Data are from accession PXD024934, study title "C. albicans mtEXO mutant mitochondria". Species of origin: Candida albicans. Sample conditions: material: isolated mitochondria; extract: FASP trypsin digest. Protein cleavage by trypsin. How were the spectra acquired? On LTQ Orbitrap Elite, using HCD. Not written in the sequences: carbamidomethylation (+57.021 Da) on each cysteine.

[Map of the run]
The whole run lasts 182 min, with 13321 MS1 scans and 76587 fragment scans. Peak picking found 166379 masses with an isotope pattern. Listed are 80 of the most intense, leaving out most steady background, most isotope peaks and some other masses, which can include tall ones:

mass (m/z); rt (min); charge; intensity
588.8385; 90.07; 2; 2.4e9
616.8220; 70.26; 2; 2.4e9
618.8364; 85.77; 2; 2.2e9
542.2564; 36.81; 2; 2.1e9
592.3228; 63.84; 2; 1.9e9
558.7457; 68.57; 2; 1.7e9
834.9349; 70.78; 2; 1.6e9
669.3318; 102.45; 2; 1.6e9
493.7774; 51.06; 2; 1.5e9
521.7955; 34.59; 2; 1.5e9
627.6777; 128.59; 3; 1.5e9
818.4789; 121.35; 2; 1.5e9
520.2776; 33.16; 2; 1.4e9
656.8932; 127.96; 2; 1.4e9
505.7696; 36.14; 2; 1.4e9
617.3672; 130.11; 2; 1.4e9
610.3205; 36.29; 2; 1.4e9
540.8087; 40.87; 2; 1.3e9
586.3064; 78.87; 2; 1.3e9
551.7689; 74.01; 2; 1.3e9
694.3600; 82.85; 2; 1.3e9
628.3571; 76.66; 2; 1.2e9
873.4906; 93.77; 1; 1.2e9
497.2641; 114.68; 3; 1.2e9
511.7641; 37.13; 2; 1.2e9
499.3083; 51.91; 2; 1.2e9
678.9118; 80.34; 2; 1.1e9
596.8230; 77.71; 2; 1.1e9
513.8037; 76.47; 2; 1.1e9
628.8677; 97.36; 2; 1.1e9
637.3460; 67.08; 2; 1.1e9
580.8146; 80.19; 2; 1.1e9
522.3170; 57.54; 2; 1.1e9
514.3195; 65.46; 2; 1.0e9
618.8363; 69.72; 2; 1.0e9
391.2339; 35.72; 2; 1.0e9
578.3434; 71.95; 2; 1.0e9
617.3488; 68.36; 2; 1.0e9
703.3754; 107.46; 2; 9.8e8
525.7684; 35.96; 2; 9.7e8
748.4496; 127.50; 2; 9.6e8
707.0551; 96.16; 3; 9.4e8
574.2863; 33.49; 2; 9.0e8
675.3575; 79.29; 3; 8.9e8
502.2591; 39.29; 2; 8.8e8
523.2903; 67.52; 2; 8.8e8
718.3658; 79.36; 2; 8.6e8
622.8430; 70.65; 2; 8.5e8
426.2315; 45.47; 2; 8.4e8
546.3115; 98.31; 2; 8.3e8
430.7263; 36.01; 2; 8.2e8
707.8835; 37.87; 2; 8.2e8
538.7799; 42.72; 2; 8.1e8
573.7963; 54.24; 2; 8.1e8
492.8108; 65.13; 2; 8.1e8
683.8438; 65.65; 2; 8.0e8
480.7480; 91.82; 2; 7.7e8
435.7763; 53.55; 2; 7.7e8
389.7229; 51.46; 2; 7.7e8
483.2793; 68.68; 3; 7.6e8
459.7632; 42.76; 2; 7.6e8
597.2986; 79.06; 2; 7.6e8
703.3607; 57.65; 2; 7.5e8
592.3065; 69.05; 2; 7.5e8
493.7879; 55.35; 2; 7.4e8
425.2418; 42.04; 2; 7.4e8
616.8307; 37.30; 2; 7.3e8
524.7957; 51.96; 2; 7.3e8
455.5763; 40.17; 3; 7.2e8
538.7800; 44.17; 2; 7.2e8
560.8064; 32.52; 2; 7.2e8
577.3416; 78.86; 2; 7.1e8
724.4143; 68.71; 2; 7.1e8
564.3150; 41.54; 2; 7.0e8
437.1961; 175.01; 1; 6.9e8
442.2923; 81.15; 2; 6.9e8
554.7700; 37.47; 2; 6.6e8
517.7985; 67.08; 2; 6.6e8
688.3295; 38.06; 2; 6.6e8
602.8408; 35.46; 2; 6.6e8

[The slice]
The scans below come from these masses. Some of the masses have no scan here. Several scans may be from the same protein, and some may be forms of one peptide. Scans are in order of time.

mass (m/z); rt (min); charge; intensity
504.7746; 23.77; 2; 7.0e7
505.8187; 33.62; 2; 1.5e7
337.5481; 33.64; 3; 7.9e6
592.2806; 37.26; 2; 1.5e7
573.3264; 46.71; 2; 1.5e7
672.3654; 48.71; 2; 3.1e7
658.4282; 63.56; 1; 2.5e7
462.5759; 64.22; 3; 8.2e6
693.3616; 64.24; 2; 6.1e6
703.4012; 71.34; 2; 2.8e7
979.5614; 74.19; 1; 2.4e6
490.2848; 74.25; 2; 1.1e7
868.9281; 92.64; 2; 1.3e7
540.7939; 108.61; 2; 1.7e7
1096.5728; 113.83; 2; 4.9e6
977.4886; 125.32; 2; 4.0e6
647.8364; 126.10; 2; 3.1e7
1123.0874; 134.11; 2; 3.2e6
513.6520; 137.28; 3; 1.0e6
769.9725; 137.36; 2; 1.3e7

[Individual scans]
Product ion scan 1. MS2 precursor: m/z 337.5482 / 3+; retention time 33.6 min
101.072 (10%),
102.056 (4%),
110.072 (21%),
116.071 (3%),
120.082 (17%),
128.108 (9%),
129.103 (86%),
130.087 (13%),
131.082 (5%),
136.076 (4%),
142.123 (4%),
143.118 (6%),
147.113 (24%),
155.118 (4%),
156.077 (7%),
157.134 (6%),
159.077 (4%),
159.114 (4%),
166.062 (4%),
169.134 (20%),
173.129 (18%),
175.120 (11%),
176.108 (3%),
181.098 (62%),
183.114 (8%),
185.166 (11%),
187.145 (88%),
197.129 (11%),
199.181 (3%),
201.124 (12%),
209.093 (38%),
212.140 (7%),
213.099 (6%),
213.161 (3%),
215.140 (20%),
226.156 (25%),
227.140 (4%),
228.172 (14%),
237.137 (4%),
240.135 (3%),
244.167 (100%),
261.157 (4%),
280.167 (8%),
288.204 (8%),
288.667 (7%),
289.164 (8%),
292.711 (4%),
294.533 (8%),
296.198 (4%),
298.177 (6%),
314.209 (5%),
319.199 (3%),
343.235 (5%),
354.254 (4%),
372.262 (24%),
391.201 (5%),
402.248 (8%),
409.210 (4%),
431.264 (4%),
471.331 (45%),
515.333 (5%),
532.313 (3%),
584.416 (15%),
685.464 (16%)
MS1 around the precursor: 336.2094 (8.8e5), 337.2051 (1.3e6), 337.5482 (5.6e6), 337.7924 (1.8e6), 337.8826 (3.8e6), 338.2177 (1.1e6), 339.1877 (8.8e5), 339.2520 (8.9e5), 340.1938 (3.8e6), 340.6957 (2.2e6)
Call: EPVTIVKPK [confident]
Source protein: Altered inheritance of mitochondria protein 24, mitochondrial (AIM24, Q59L25)
Fragment ions: 102.056 (a1), 129.103 (y1-H2O), 130.087 (y1-NH3), 147.113 (y1), 209.093 (b2-H2O), 226.156 (y2-H2O), 227.140 (y2-NH3), 244.167 (y2), 292.711 (y5 2+), 294.533 (y8 3+), 296.198 (VTI-H2O internal), 298.177 (a3), 314.209 (VTI internal), 343.235 (y6 2+), 354.254 (y3-H2O), 372.262 (y3), 409.210 (b4-H2O), 471.331 (y4), 584.416 (y5), 685.464 (y6)

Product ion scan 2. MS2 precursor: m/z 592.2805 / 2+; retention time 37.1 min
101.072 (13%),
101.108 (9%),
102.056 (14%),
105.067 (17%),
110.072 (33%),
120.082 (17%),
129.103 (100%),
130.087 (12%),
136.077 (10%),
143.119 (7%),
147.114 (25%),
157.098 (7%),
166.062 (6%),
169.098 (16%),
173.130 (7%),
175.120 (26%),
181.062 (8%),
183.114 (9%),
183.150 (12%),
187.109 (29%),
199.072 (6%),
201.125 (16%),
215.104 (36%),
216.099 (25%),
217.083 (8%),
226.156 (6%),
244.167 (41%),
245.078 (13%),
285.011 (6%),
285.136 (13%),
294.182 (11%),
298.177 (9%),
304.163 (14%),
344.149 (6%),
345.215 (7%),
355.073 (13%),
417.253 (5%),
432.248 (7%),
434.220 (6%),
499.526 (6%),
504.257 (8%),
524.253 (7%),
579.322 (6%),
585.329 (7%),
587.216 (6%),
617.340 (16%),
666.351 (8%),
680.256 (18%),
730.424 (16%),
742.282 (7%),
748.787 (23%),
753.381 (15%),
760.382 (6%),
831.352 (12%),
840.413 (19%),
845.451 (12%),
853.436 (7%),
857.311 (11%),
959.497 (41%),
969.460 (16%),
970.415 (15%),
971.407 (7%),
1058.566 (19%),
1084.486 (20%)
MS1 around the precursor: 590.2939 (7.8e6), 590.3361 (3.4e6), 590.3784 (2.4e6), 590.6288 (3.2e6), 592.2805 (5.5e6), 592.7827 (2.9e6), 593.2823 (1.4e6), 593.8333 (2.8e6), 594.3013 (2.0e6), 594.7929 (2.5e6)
Call: VDESSSFSTPK [confident]
Source protein: Altered inheritance of mitochondria protein 24, mitochondrial (AIM24, Q59L25)
Fragment ions: 101.108 (imm(K)), 102.056 (imm(E)), 120.082 (imm(F)), 129.103 (y1-H2O), 130.087 (y1-NH3), 147.114 (y1), 187.109 (a2), 215.104 (b2), 226.156 (y2-H2O), 244.167 (y2), 344.149 (b3), 345.215 (y3), 432.248 (y4), 579.322 (y5), 666.351 (y6), 753.381 (y7), 840.413 (y8), 969.460 (y9), 1084.486 (y10)

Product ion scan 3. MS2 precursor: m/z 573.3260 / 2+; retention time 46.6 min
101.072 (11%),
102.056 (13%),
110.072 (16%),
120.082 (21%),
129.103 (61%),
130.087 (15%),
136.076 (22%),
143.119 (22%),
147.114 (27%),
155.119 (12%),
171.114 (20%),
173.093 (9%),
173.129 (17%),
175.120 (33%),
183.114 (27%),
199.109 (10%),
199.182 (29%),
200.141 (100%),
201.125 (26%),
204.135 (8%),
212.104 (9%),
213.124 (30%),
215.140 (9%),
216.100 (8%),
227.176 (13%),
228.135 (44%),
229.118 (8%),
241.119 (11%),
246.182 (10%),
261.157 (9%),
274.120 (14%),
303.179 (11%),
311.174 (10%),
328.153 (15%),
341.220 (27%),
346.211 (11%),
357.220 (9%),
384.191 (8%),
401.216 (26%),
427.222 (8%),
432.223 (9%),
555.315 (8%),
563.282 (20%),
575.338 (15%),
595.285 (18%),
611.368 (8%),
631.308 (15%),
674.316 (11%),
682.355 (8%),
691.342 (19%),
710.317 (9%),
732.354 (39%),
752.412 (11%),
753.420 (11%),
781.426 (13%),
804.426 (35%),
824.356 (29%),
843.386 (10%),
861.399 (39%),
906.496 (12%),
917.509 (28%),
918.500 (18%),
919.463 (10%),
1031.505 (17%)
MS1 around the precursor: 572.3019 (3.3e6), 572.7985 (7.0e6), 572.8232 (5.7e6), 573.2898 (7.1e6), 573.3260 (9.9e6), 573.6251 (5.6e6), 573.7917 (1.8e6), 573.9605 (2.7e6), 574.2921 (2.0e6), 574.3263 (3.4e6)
Call: NLLLQSNTNK selected as M+1 [confident]
Source protein: Altered inheritance of mitochondria protein 24, mitochondrial (AIM24, Q59L25)
Fragment ions: 101.072 (imm(Q)), 129.103 (y1-H2O), 130.087 (y1-NH3), 147.114 (y1), 200.141 (a2), 228.135 (b2), 261.157 (y2), 341.220 (b3), 563.282 (y5), 674.316 (y6-NH3), 691.342 (y6), 804.426 (y7), 917.509 (y8)

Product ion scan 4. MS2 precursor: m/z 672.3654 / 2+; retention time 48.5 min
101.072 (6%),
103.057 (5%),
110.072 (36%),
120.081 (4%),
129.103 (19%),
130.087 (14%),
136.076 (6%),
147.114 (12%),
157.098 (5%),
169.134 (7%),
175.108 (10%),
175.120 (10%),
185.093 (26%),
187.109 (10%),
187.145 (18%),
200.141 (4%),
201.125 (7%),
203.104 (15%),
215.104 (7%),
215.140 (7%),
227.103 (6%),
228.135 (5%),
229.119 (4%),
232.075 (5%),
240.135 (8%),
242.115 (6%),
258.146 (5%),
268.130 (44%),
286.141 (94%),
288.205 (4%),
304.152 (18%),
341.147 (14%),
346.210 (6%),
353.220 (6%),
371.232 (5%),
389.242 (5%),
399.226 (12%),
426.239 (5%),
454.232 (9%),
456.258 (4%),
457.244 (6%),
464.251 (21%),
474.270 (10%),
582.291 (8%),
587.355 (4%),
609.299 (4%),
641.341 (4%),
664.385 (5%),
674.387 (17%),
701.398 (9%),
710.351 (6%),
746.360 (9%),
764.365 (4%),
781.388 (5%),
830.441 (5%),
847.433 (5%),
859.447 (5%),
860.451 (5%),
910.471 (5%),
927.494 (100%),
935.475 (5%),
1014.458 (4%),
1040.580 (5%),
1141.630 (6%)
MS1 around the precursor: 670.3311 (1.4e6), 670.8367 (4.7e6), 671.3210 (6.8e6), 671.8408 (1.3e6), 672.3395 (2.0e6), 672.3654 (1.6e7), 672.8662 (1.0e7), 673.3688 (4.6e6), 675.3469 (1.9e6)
Call: TTTIPENIQQAK [confident]
Source protein: Altered inheritance of mitochondria protein 24, mitochondrial (AIM24, Q59L25)
Fragment ions: 101.072 (imm(Q)), 129.103 (y1-H2O), 130.087 (y1-NH3), 147.114 (y1), 175.108 (a2), 185.093 (b2-H2O), 187.145 (TI-CO internal), 200.141 (y2-H2O), 201.125 (y2-NH3), 203.104 (b2), 215.140 (TI internal), 227.103 (PE internal), 228.135 (NI internal), 286.141 (b3-H2O), 304.152 (b3), 341.147 (PEN internal), 346.210 (y3), 399.226 (b4-H2O), 454.232 (IPEN internal), 456.258 (y4-H2O), 457.244 (y4-NH3), 464.251 (y8 2+), 474.270 (y4), 582.291 (PENIQ internal), 587.355 (y5), 701.398 (y6), 710.351 (PENIQQ internal), 830.441 (y7), 910.471 (y8-NH3), 927.494 (y8), 1040.580 (y9), 1141.630 (y10)

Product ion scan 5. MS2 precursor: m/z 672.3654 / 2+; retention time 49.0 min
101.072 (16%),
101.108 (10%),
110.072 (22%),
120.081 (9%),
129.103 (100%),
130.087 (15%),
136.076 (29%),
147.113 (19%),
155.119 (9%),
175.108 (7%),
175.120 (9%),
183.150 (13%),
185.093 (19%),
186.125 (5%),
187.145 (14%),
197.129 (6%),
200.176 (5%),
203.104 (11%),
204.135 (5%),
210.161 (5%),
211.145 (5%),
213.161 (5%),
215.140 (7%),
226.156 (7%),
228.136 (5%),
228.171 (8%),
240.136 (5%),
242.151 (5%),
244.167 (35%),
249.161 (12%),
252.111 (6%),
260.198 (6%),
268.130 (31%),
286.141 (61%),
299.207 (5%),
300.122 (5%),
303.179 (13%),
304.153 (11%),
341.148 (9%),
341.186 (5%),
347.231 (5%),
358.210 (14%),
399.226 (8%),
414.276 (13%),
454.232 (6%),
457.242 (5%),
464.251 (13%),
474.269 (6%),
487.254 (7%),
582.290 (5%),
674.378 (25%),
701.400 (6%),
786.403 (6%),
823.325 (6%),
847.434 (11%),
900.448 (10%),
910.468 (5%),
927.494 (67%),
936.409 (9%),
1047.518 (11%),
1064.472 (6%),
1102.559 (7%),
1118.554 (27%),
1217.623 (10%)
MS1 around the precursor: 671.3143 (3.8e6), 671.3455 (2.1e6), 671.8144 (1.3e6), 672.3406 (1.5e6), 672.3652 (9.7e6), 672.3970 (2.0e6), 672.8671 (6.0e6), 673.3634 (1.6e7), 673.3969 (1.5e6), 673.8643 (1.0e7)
The same precursor as scan 4. Recurring here: scan 4's b2, b3, y1, y4, y6, y8 and y8 2+.
Call: TTTIPENIQQAK [confident]
Source protein: Altered inheritance of mitochondria protein 24, mitochondrial (AIM24, Q59L25)
Fragment ions: 101.072 (imm(Q)), 101.108 (imm(K)), 129.103 (y1-H2O), 130.087 (y1-NH3), 147.113 (y1), 175.108 (a2), 185.093 (b2-H2O), 203.104 (b2), 286.141 (b3-H2O), 304.153 (b3), 341.148 (PEN internal), 399.226 (b4-H2O), 454.232 (IPEN internal), 457.242 (y4-NH3), 464.251 (y8 2+), 474.269 (y4), 582.290 (PENIQ internal), 701.400 (y6), 910.468 (y8-NH3), 927.494 (y8)

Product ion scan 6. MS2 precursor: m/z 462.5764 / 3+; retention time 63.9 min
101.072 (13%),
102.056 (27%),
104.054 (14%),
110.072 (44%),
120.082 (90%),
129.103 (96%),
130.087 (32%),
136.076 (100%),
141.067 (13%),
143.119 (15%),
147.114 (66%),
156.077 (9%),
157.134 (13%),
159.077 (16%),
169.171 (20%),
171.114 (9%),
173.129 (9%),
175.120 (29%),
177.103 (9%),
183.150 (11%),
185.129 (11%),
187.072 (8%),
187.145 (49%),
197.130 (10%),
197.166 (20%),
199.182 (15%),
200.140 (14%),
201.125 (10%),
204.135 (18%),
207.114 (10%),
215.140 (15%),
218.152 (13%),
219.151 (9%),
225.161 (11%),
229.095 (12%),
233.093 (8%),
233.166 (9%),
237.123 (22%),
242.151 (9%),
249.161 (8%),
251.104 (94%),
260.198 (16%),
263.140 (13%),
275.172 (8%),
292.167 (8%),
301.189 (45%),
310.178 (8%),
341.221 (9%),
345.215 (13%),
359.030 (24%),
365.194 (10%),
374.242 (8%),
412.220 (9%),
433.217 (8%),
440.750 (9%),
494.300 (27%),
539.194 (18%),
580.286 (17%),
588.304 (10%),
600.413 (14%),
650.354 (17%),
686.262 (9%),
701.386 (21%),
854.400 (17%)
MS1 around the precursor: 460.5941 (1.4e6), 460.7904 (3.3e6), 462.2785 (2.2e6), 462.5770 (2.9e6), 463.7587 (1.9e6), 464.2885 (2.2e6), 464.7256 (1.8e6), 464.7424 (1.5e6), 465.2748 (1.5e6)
Call: DYLNHVTIEPGK [probable]
Source protein: Altered inheritance of mitochondria protein 24, mitochondrial (AIM24, Q59L25)
Fragment ions: 102.056 (imm(E)), 110.072 (imm(H)), 129.103 (y1-H2O), 130.087 (y1-NH3), 136.076 (imm(Y)), 147.114 (y1), 204.135 (y2), 251.104 (a2), 301.189 (y3), 365.194 (LNH internal), 412.220 (y4-H2O), 440.750 (y8 2+)

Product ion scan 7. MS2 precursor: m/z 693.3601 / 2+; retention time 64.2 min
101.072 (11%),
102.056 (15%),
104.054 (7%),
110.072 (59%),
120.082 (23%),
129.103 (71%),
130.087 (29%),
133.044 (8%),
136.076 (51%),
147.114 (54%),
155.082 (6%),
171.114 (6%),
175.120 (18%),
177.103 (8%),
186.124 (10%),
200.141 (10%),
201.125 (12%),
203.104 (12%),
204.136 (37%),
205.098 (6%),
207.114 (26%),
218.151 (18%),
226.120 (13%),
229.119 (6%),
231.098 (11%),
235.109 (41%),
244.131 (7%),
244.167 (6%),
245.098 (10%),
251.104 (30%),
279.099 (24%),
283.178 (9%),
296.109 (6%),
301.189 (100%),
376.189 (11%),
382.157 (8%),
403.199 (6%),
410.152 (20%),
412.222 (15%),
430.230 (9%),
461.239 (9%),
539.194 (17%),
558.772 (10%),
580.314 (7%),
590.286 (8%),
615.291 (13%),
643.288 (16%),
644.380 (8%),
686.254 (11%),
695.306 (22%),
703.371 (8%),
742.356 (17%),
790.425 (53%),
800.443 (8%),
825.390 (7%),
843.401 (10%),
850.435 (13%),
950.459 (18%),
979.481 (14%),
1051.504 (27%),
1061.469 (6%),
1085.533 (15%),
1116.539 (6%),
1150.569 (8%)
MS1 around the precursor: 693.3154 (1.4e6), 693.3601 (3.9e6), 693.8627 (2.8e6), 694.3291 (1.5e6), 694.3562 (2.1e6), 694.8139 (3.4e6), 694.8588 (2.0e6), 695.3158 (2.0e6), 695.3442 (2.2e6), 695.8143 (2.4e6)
The same neutral mass as scan 6, at another charge and at about the same time. Shared peaks include that scan's y1, y2 and y3.
Call: DYLNHVTIEPGK [confident]
Source protein: Altered inheritance of mitochondria protein 24, mitochondrial (AIM24, Q59L25)
Fragment ions: 102.056 (imm(E)), 110.072 (imm(H)), 129.103 (y1-H2O), 130.087 (y1-NH3), 136.076 (imm(Y)), 147.114 (y1), 155.082 (PG internal), 186.124 (y2-H2O), 201.125 (VT internal), 204.136 (y2), 251.104 (a2), 279.099 (b2), 283.178 (y3-H2O), 301.189 (y3), 412.222 (y4-H2O), 430.230 (y4), 615.291 (a5), 643.288 (b5), 742.356 (b6), 825.390 (b7-H2O), 843.401 (b7), 1085.533 (b9)

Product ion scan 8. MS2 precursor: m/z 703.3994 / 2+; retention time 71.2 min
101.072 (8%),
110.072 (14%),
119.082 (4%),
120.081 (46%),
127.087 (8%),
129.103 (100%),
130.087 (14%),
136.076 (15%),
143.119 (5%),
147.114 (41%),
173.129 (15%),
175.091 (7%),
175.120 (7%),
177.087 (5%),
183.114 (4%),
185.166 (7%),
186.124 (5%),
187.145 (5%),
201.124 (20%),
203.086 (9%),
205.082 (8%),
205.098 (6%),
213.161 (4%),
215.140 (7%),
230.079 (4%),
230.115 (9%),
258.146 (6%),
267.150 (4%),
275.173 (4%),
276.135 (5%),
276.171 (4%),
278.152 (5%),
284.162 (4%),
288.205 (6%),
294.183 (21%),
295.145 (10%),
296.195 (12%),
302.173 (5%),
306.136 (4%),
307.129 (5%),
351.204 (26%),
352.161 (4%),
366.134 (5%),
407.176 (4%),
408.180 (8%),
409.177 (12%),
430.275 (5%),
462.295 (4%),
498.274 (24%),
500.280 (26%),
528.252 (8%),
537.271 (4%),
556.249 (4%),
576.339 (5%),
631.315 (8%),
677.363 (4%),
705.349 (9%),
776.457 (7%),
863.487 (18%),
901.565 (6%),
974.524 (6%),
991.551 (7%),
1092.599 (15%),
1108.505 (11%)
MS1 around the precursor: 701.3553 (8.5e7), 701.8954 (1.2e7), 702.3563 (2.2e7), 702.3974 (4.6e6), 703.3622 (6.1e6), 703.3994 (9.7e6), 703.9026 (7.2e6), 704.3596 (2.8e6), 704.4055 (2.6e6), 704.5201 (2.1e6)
Call: ISITQSSINTTIK [confident]
Source protein: Altered inheritance of mitochondria protein 24, mitochondrial (AIM24, Q59L25)
Fragment ions: 101.072 (imm(Q)), 129.103 (y1-H2O), 130.087 (y1-NH3), 147.114 (y1), 173.129 (a2), 183.114 (b2-H2O), 201.124 (b2), 284.162 (SIT-H2O internal), 296.195 (b3-H2O), 302.173 (SIT internal), 462.295 (y4), 576.339 (y5), 776.457 (y7), 863.487 (y8), 974.524 (y9-NH3), 991.551 (y9), 1092.599 (y10)

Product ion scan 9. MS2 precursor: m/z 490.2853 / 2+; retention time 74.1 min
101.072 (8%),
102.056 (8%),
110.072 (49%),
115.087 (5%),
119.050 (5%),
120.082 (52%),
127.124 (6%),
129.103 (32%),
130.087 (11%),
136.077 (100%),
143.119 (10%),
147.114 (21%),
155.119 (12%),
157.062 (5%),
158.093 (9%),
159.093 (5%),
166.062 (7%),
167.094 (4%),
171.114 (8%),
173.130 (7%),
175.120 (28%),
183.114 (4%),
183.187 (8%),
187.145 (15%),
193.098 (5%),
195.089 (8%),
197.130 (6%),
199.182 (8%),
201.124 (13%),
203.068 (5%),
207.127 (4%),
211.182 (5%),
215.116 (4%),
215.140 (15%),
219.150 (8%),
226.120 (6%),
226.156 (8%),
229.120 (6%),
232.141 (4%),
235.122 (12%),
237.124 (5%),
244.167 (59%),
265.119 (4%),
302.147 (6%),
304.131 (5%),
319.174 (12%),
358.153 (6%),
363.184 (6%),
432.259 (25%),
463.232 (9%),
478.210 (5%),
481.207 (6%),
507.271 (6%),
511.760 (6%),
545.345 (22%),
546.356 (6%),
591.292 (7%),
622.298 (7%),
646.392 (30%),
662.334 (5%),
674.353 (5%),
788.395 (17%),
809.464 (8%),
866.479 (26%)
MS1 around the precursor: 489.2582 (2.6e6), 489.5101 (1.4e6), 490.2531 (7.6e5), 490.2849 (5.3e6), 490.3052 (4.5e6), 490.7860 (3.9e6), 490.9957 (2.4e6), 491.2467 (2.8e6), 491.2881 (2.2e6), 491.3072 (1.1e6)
Call: LGYTLLSGR [confident]
Source protein: Altered inheritance of mitochondria protein 24, mitochondrial (AIM24, Q59L25)
Fragment ions: 136.077 (imm(Y)), 143.119 (a2), 158.093 (y1-NH3), 171.114 (b2), 175.120 (y1), 215.116 (y2-NH3), 232.141 (y2), 302.147 (y3-NH3), 319.174 (y3), 432.259 (y4), 545.345 (y5), 646.392 (y6), 809.464 (y7), 866.479 (y8)

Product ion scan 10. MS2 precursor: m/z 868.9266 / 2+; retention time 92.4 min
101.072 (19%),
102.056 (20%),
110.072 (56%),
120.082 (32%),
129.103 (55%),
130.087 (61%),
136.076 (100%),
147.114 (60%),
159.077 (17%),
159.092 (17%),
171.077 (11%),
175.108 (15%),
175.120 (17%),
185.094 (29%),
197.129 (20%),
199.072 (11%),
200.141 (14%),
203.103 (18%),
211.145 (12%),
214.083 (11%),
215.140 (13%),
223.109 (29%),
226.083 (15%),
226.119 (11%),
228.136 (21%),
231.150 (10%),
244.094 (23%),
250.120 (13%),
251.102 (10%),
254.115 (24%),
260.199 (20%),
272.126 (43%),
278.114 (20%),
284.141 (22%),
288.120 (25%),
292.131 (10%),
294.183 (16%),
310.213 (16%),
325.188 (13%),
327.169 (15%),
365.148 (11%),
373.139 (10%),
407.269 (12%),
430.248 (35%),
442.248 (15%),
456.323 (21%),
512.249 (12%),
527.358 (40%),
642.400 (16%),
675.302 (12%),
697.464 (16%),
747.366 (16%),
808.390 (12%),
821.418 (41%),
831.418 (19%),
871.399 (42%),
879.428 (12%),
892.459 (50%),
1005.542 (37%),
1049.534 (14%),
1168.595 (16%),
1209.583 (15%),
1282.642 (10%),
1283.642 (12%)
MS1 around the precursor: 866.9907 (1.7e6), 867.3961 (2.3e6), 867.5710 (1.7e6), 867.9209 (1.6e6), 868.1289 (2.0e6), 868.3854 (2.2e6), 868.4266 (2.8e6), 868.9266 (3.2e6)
Call: TTSYNYLAGNQDFIK selected as M+2 [confident]
Source protein: Altered inheritance of mitochondria protein 24, mitochondrial (AIM24, Q59L25)
Fragment ions: 101.072 (imm(Q)), 120.082 (imm(F)), 129.103 (y1-H2O), 130.087 (y1-NH3), 136.076 (imm(Y)), 147.114 (y1), 175.108 (a2), 185.094 (b2-H2O), 203.103 (b2), 260.199 (y2), 272.126 (b3-H2O), 365.148 (SYN internal), 407.269 (y3), 747.366 (y6-NH3), 808.390 (y14-H2O 2+), 821.418 (y7), 892.459 (y8), 1005.542 (y9), 1168.595 (y10), 1282.642 (y11), 1283.642 (y11 M+1)

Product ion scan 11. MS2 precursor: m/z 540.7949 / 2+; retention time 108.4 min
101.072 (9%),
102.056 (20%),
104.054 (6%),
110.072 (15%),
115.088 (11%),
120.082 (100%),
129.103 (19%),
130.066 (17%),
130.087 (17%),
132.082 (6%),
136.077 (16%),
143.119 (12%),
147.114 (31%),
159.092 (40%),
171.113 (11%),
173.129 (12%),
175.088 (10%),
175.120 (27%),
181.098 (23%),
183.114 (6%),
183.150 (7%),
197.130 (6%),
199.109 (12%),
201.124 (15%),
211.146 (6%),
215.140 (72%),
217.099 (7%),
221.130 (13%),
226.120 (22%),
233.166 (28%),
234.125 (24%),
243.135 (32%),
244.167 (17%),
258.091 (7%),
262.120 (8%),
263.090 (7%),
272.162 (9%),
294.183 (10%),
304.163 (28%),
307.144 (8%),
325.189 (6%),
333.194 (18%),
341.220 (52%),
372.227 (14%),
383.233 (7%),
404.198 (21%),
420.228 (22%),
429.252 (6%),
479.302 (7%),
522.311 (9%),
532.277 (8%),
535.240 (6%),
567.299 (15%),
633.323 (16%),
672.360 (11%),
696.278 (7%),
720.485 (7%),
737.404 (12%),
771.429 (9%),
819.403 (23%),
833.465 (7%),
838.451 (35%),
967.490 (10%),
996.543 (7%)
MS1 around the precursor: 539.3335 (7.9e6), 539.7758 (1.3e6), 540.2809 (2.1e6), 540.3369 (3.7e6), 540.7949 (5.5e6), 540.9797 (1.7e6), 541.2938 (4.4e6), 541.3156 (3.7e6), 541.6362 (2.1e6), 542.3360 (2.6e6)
Call: LETGLFSWK [confident]
Source protein: Altered inheritance of mitochondria protein 24, mitochondrial (AIM24, Q59L25)
Fragment ions: 102.056 (imm(E)), 120.082 (imm(F)), 129.103 (y1-H2O), 130.087 (y1-NH3), 147.114 (y1), 159.092 (imm(W)), 215.140 (a2), 243.135 (b2), 272.162 (TGL internal), 333.194 (y2), 420.228 (y3), 532.277 (precursor-NH3 2+), 567.299 (y4), 737.404 (y6), 838.451 (y7), 967.490 (y8)
Likely interfering peptide: LSIPTLPQVTTEPPK/3 at m/z 540.98, with 201.124 (b2), 244.167 (y2), 341.220 (y3), 672.360 (y6), 771.429 (y7), 996.543 (y9)

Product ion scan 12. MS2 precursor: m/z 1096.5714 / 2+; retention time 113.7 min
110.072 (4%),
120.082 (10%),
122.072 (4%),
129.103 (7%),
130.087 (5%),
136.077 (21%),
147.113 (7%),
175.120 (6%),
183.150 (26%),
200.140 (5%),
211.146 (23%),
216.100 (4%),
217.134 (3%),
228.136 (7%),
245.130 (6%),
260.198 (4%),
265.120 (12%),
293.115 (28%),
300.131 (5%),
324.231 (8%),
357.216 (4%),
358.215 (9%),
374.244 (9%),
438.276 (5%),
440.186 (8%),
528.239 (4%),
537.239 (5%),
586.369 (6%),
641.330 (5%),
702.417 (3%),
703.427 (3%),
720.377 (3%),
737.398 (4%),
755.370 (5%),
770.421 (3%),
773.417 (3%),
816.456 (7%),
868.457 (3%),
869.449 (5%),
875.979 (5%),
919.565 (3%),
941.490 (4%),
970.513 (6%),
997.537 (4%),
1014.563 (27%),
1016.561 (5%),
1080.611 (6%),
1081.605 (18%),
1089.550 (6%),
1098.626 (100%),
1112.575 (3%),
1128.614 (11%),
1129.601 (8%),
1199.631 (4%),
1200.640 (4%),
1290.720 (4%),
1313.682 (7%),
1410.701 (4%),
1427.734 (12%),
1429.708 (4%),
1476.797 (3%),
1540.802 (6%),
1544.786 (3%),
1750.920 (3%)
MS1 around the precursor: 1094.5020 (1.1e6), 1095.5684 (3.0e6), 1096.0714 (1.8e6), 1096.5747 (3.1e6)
Call: YEFPIINNANPTNTNINIK selected as M+2 [confident]
Source protein: Altered inheritance of mitochondria protein 24, mitochondrial (AIM24, Q59L25)
Fragment ions: 120.082 (imm(F)), 129.103 (y1-H2O), 130.087 (y1-NH3), 136.077 (imm(Y)), 147.113 (y1), 260.198 (y2), 265.120 (a2), 293.115 (b2), 300.131 (NNA internal), 324.231 (PII internal), 357.216 (y3-NH3), 358.215 (FPI internal), 374.244 (y3), 438.276 (PIIN internal), 440.186 (b3), 528.239 (PTNTN internal), 537.239 (b4), 641.330 (PTNTNI internal), 702.417 (y6), 816.456 (y7), 875.979 (y16 2+), 997.537 (y9-NH3), 1014.563 (y9), 1128.614 (y10), 1199.631 (y11), 1200.640 (y11 M+1), 1313.682 (y12), 1410.701 (y13-NH3), 1427.734 (y13), 1540.802 (y14), 1750.920 (y16)

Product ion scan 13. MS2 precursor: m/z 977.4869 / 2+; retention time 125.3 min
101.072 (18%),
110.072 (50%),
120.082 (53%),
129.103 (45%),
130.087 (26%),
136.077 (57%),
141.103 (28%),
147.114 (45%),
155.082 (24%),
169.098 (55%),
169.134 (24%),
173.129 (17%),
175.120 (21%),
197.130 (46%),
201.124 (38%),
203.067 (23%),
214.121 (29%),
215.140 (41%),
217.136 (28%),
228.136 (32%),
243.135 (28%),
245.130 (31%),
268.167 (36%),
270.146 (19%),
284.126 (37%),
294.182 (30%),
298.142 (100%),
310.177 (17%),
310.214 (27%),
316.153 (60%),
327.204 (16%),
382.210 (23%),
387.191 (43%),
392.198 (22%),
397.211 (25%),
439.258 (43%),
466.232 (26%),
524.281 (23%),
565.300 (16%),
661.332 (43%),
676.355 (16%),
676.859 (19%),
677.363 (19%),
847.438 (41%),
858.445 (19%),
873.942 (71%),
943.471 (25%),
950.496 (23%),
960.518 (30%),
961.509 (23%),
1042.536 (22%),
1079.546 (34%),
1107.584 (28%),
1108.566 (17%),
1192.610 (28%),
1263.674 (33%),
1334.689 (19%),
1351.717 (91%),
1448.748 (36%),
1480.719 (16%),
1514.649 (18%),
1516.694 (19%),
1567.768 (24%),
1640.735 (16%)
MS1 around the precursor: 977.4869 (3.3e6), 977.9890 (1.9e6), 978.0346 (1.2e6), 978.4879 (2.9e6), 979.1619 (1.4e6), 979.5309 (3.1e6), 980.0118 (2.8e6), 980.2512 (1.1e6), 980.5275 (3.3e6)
Call: DSLASEPFFLSVHDVYK [confident]
Source protein: Elongation factor Tu GTP binding domain family protein (FOB64_006609, A0A8H6F1T1)
Fragment ions: 110.072 (imm(H)), 120.082 (imm(F)), 129.103 (y1-H2O), 130.087 (y1-NH3), 136.077 (imm(Y)), 147.114 (y1), 173.129 (SL-CO internal), 201.124 (SL internal), 203.067 (b2), 217.136 (PF-CO internal), 245.130 (PF internal), 298.142 (b3-H2O), 310.177 (y2), 316.153 (b3), 387.191 (b4), 392.198 (PFF internal), 524.281 (y4), 661.332 (y5), 676.355 (y11 2+), 676.859 (y11 2+ M+1), 677.363 (y11 2+ M+2), 847.438 (y7), 943.471 (y8-NH3), 960.518 (y8), 1107.584 (y9), 1334.689 (y11-NH3), 1351.717 (y11), 1480.719 (y12), 1567.768 (y13)

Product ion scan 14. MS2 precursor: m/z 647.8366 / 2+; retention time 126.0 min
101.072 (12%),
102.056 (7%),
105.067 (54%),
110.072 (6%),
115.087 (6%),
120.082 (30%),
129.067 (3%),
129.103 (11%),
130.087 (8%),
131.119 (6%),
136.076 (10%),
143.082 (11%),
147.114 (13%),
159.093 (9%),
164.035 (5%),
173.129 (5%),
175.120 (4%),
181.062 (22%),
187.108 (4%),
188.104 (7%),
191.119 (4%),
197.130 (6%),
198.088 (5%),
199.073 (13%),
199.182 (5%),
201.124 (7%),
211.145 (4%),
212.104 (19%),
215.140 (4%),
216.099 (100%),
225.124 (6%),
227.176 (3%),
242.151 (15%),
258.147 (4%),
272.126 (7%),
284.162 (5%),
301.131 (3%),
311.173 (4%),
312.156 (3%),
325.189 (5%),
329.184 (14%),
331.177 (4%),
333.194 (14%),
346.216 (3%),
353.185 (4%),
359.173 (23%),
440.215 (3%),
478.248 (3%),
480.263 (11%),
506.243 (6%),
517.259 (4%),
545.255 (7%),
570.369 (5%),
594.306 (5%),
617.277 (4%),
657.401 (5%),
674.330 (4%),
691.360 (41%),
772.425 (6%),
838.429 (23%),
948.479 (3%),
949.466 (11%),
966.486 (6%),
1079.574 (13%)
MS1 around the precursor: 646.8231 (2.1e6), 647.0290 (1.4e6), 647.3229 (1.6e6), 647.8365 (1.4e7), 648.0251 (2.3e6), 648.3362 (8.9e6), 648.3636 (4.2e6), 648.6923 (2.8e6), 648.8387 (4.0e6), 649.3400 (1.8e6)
Call: SQLQFPNFWK [confident]
Source protein: Altered inheritance of mitochondria protein 24, mitochondrial (AIM24, Q59L25)
Fragment ions: 101.072 (imm(Q)), 120.082 (imm(F)), 129.103 (y1-H2O), 130.087 (y1-NH3), 147.114 (y1), 159.093 (imm(W)), 188.104 (a2), 198.088 (b2-H2O), 199.073 (b2-NH3), 212.104 (PN internal), 216.099 (b2), 242.151 (QL internal), 311.173 (b3-H2O), 312.156 (b3-NH3), 329.184 (b3), 333.194 (y2), 359.173 (FPN internal), 440.215 (b4-NH3), 480.263 (y3), 506.243 (FPNF internal), 545.255 (PNFW internal), 594.306 (y4), 674.330 (y5-NH3), 691.360 (y5), 838.429 (y6), 949.466 (y7-NH3), 966.486 (y7), 1079.574 (y8)

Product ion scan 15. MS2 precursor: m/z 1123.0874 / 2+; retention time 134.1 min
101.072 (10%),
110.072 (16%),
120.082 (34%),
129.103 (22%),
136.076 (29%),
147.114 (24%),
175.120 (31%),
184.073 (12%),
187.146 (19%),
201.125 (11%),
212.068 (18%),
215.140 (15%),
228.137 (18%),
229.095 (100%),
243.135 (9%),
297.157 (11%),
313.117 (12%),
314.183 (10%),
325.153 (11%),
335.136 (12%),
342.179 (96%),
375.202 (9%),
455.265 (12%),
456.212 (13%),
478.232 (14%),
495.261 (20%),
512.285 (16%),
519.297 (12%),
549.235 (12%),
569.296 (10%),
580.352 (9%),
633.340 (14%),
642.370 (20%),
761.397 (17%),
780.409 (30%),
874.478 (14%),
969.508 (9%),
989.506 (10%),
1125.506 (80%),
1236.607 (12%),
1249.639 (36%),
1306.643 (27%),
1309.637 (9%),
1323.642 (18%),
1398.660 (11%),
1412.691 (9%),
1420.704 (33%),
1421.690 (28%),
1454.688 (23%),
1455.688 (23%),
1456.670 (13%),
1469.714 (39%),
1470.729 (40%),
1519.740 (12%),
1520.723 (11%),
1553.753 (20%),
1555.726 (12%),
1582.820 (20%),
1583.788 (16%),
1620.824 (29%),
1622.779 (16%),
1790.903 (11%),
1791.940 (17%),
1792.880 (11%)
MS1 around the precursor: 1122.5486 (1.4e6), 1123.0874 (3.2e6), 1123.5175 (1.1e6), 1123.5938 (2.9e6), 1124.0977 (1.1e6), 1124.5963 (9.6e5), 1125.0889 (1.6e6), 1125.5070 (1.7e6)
Call: NNLLGITVNGPYDLQNCIVK [confident]
Source protein: Altered inheritance of mitochondria protein 24, mitochondrial (AIM24, Q59L25)
Fragment ions: 101.072 (imm(Q)), 129.103 (y1-H2O), 136.076 (imm(Y)), 147.114 (y1), 187.146 (IT-CO internal), 201.125 (TV internal), 212.068 (b2-NH3), 215.140 (IT internal), 228.137 (NL internal), 229.095 (b2), 314.183 (a3), 325.153 (b3-NH3), 342.179 (b3), 455.265 (b4), 495.261 (b5-NH3), 512.285 (b5), 519.297 (y4), 633.340 (y5), 761.397 (y6), 874.478 (y7), 989.506 (y8), 1249.639 (y10), 1306.643 (y11), 1420.704 (y12), 1519.740 (y13), 1620.824 (y14), 1790.903 (y16)

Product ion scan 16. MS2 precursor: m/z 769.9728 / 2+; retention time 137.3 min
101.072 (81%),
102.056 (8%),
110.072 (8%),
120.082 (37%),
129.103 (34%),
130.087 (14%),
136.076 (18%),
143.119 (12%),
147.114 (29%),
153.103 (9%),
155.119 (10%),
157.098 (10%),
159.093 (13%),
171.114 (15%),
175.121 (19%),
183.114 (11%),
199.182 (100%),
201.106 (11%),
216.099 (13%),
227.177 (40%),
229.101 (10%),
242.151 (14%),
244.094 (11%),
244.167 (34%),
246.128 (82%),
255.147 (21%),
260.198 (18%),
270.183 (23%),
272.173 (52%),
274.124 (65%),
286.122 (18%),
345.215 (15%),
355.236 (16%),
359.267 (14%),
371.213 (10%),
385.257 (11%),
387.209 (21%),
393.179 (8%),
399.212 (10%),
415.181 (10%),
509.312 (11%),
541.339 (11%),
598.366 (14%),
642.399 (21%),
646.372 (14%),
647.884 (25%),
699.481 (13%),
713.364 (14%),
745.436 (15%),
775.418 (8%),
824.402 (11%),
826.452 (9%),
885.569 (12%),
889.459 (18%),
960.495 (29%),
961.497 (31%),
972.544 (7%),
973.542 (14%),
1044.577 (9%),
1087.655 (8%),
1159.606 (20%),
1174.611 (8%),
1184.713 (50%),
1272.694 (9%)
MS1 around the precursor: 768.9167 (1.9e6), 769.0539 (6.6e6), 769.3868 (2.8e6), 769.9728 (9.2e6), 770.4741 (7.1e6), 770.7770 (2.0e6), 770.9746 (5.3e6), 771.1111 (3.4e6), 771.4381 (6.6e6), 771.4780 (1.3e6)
Call: LIQPTTWNLIVLK [confident]
Source protein: Altered inheritance of mitochondria protein 24, mitochondrial (AIM24, Q59L25)
Fragment ions: 101.072 (imm(Q)), 129.103 (y1-H2O), 130.087 (y1-NH3), 147.114 (y1), 159.093 (imm(W)), 199.182 (a2), 227.177 (b2), 260.198 (y2), 355.236 (b3), 359.267 (y3), 647.884 (y11-H2O 2+), 699.481 (y6), 713.364 (PTTWNL internal), 885.569 (y7), 1087.655 (y9), 1184.713 (y10)

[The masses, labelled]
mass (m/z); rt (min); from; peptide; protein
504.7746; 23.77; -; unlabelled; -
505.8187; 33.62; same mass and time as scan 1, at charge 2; EPVTIVKPK; AIM24
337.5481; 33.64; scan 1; EPVTIVKPK; AIM24
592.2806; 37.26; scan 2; VDESSSFSTPK; AIM24
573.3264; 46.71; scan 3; NLLLQSNTNK selected as M+1; AIM24
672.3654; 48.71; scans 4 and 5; TTTIPENIQQAK; AIM24
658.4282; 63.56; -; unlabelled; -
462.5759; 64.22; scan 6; DYLNHVTIEPGK; AIM24
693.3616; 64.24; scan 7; DYLNHVTIEPGK; AIM24
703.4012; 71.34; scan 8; ISITQSSINTTIK; AIM24
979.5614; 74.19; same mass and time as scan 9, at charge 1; LGYTLLSGR; AIM24
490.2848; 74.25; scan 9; LGYTLLSGR; AIM24
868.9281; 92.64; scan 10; TTSYNYLAGNQDFIK selected as M+2; AIM24
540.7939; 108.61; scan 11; LETGLFSWK; AIM24
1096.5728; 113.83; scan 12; YEFPIINNANPTNTNINIK selected as M+2; AIM24
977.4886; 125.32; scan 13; DSLASEPFFLSVHDVYK; Elongation factor Tu GTP binding domain family protein (A0A8H6F1T1)
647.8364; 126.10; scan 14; SQLQFPNFWK; AIM24
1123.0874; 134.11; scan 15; NNLLGITVNGPYDLQNCIVK; AIM24
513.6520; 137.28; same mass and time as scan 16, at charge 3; LIQPTTWNLIVLK; AIM24
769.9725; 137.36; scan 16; LIQPTTWNLIVLK; AIM24

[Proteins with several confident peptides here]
- Scans 1, 2, 3, 4, 5, 6, 7, 8, 9, 10, 11, 12, 14, 15 and 16: 13 peptides of Altered inheritance of mitochondria protein 24, mitochondrial (AIM24, Q59L25). These scans cover residues 23-35, 43-54, 126-135, 241-249, 251-259, 293-353, 377-391, 397-406 and 434-456 of its 484 residues.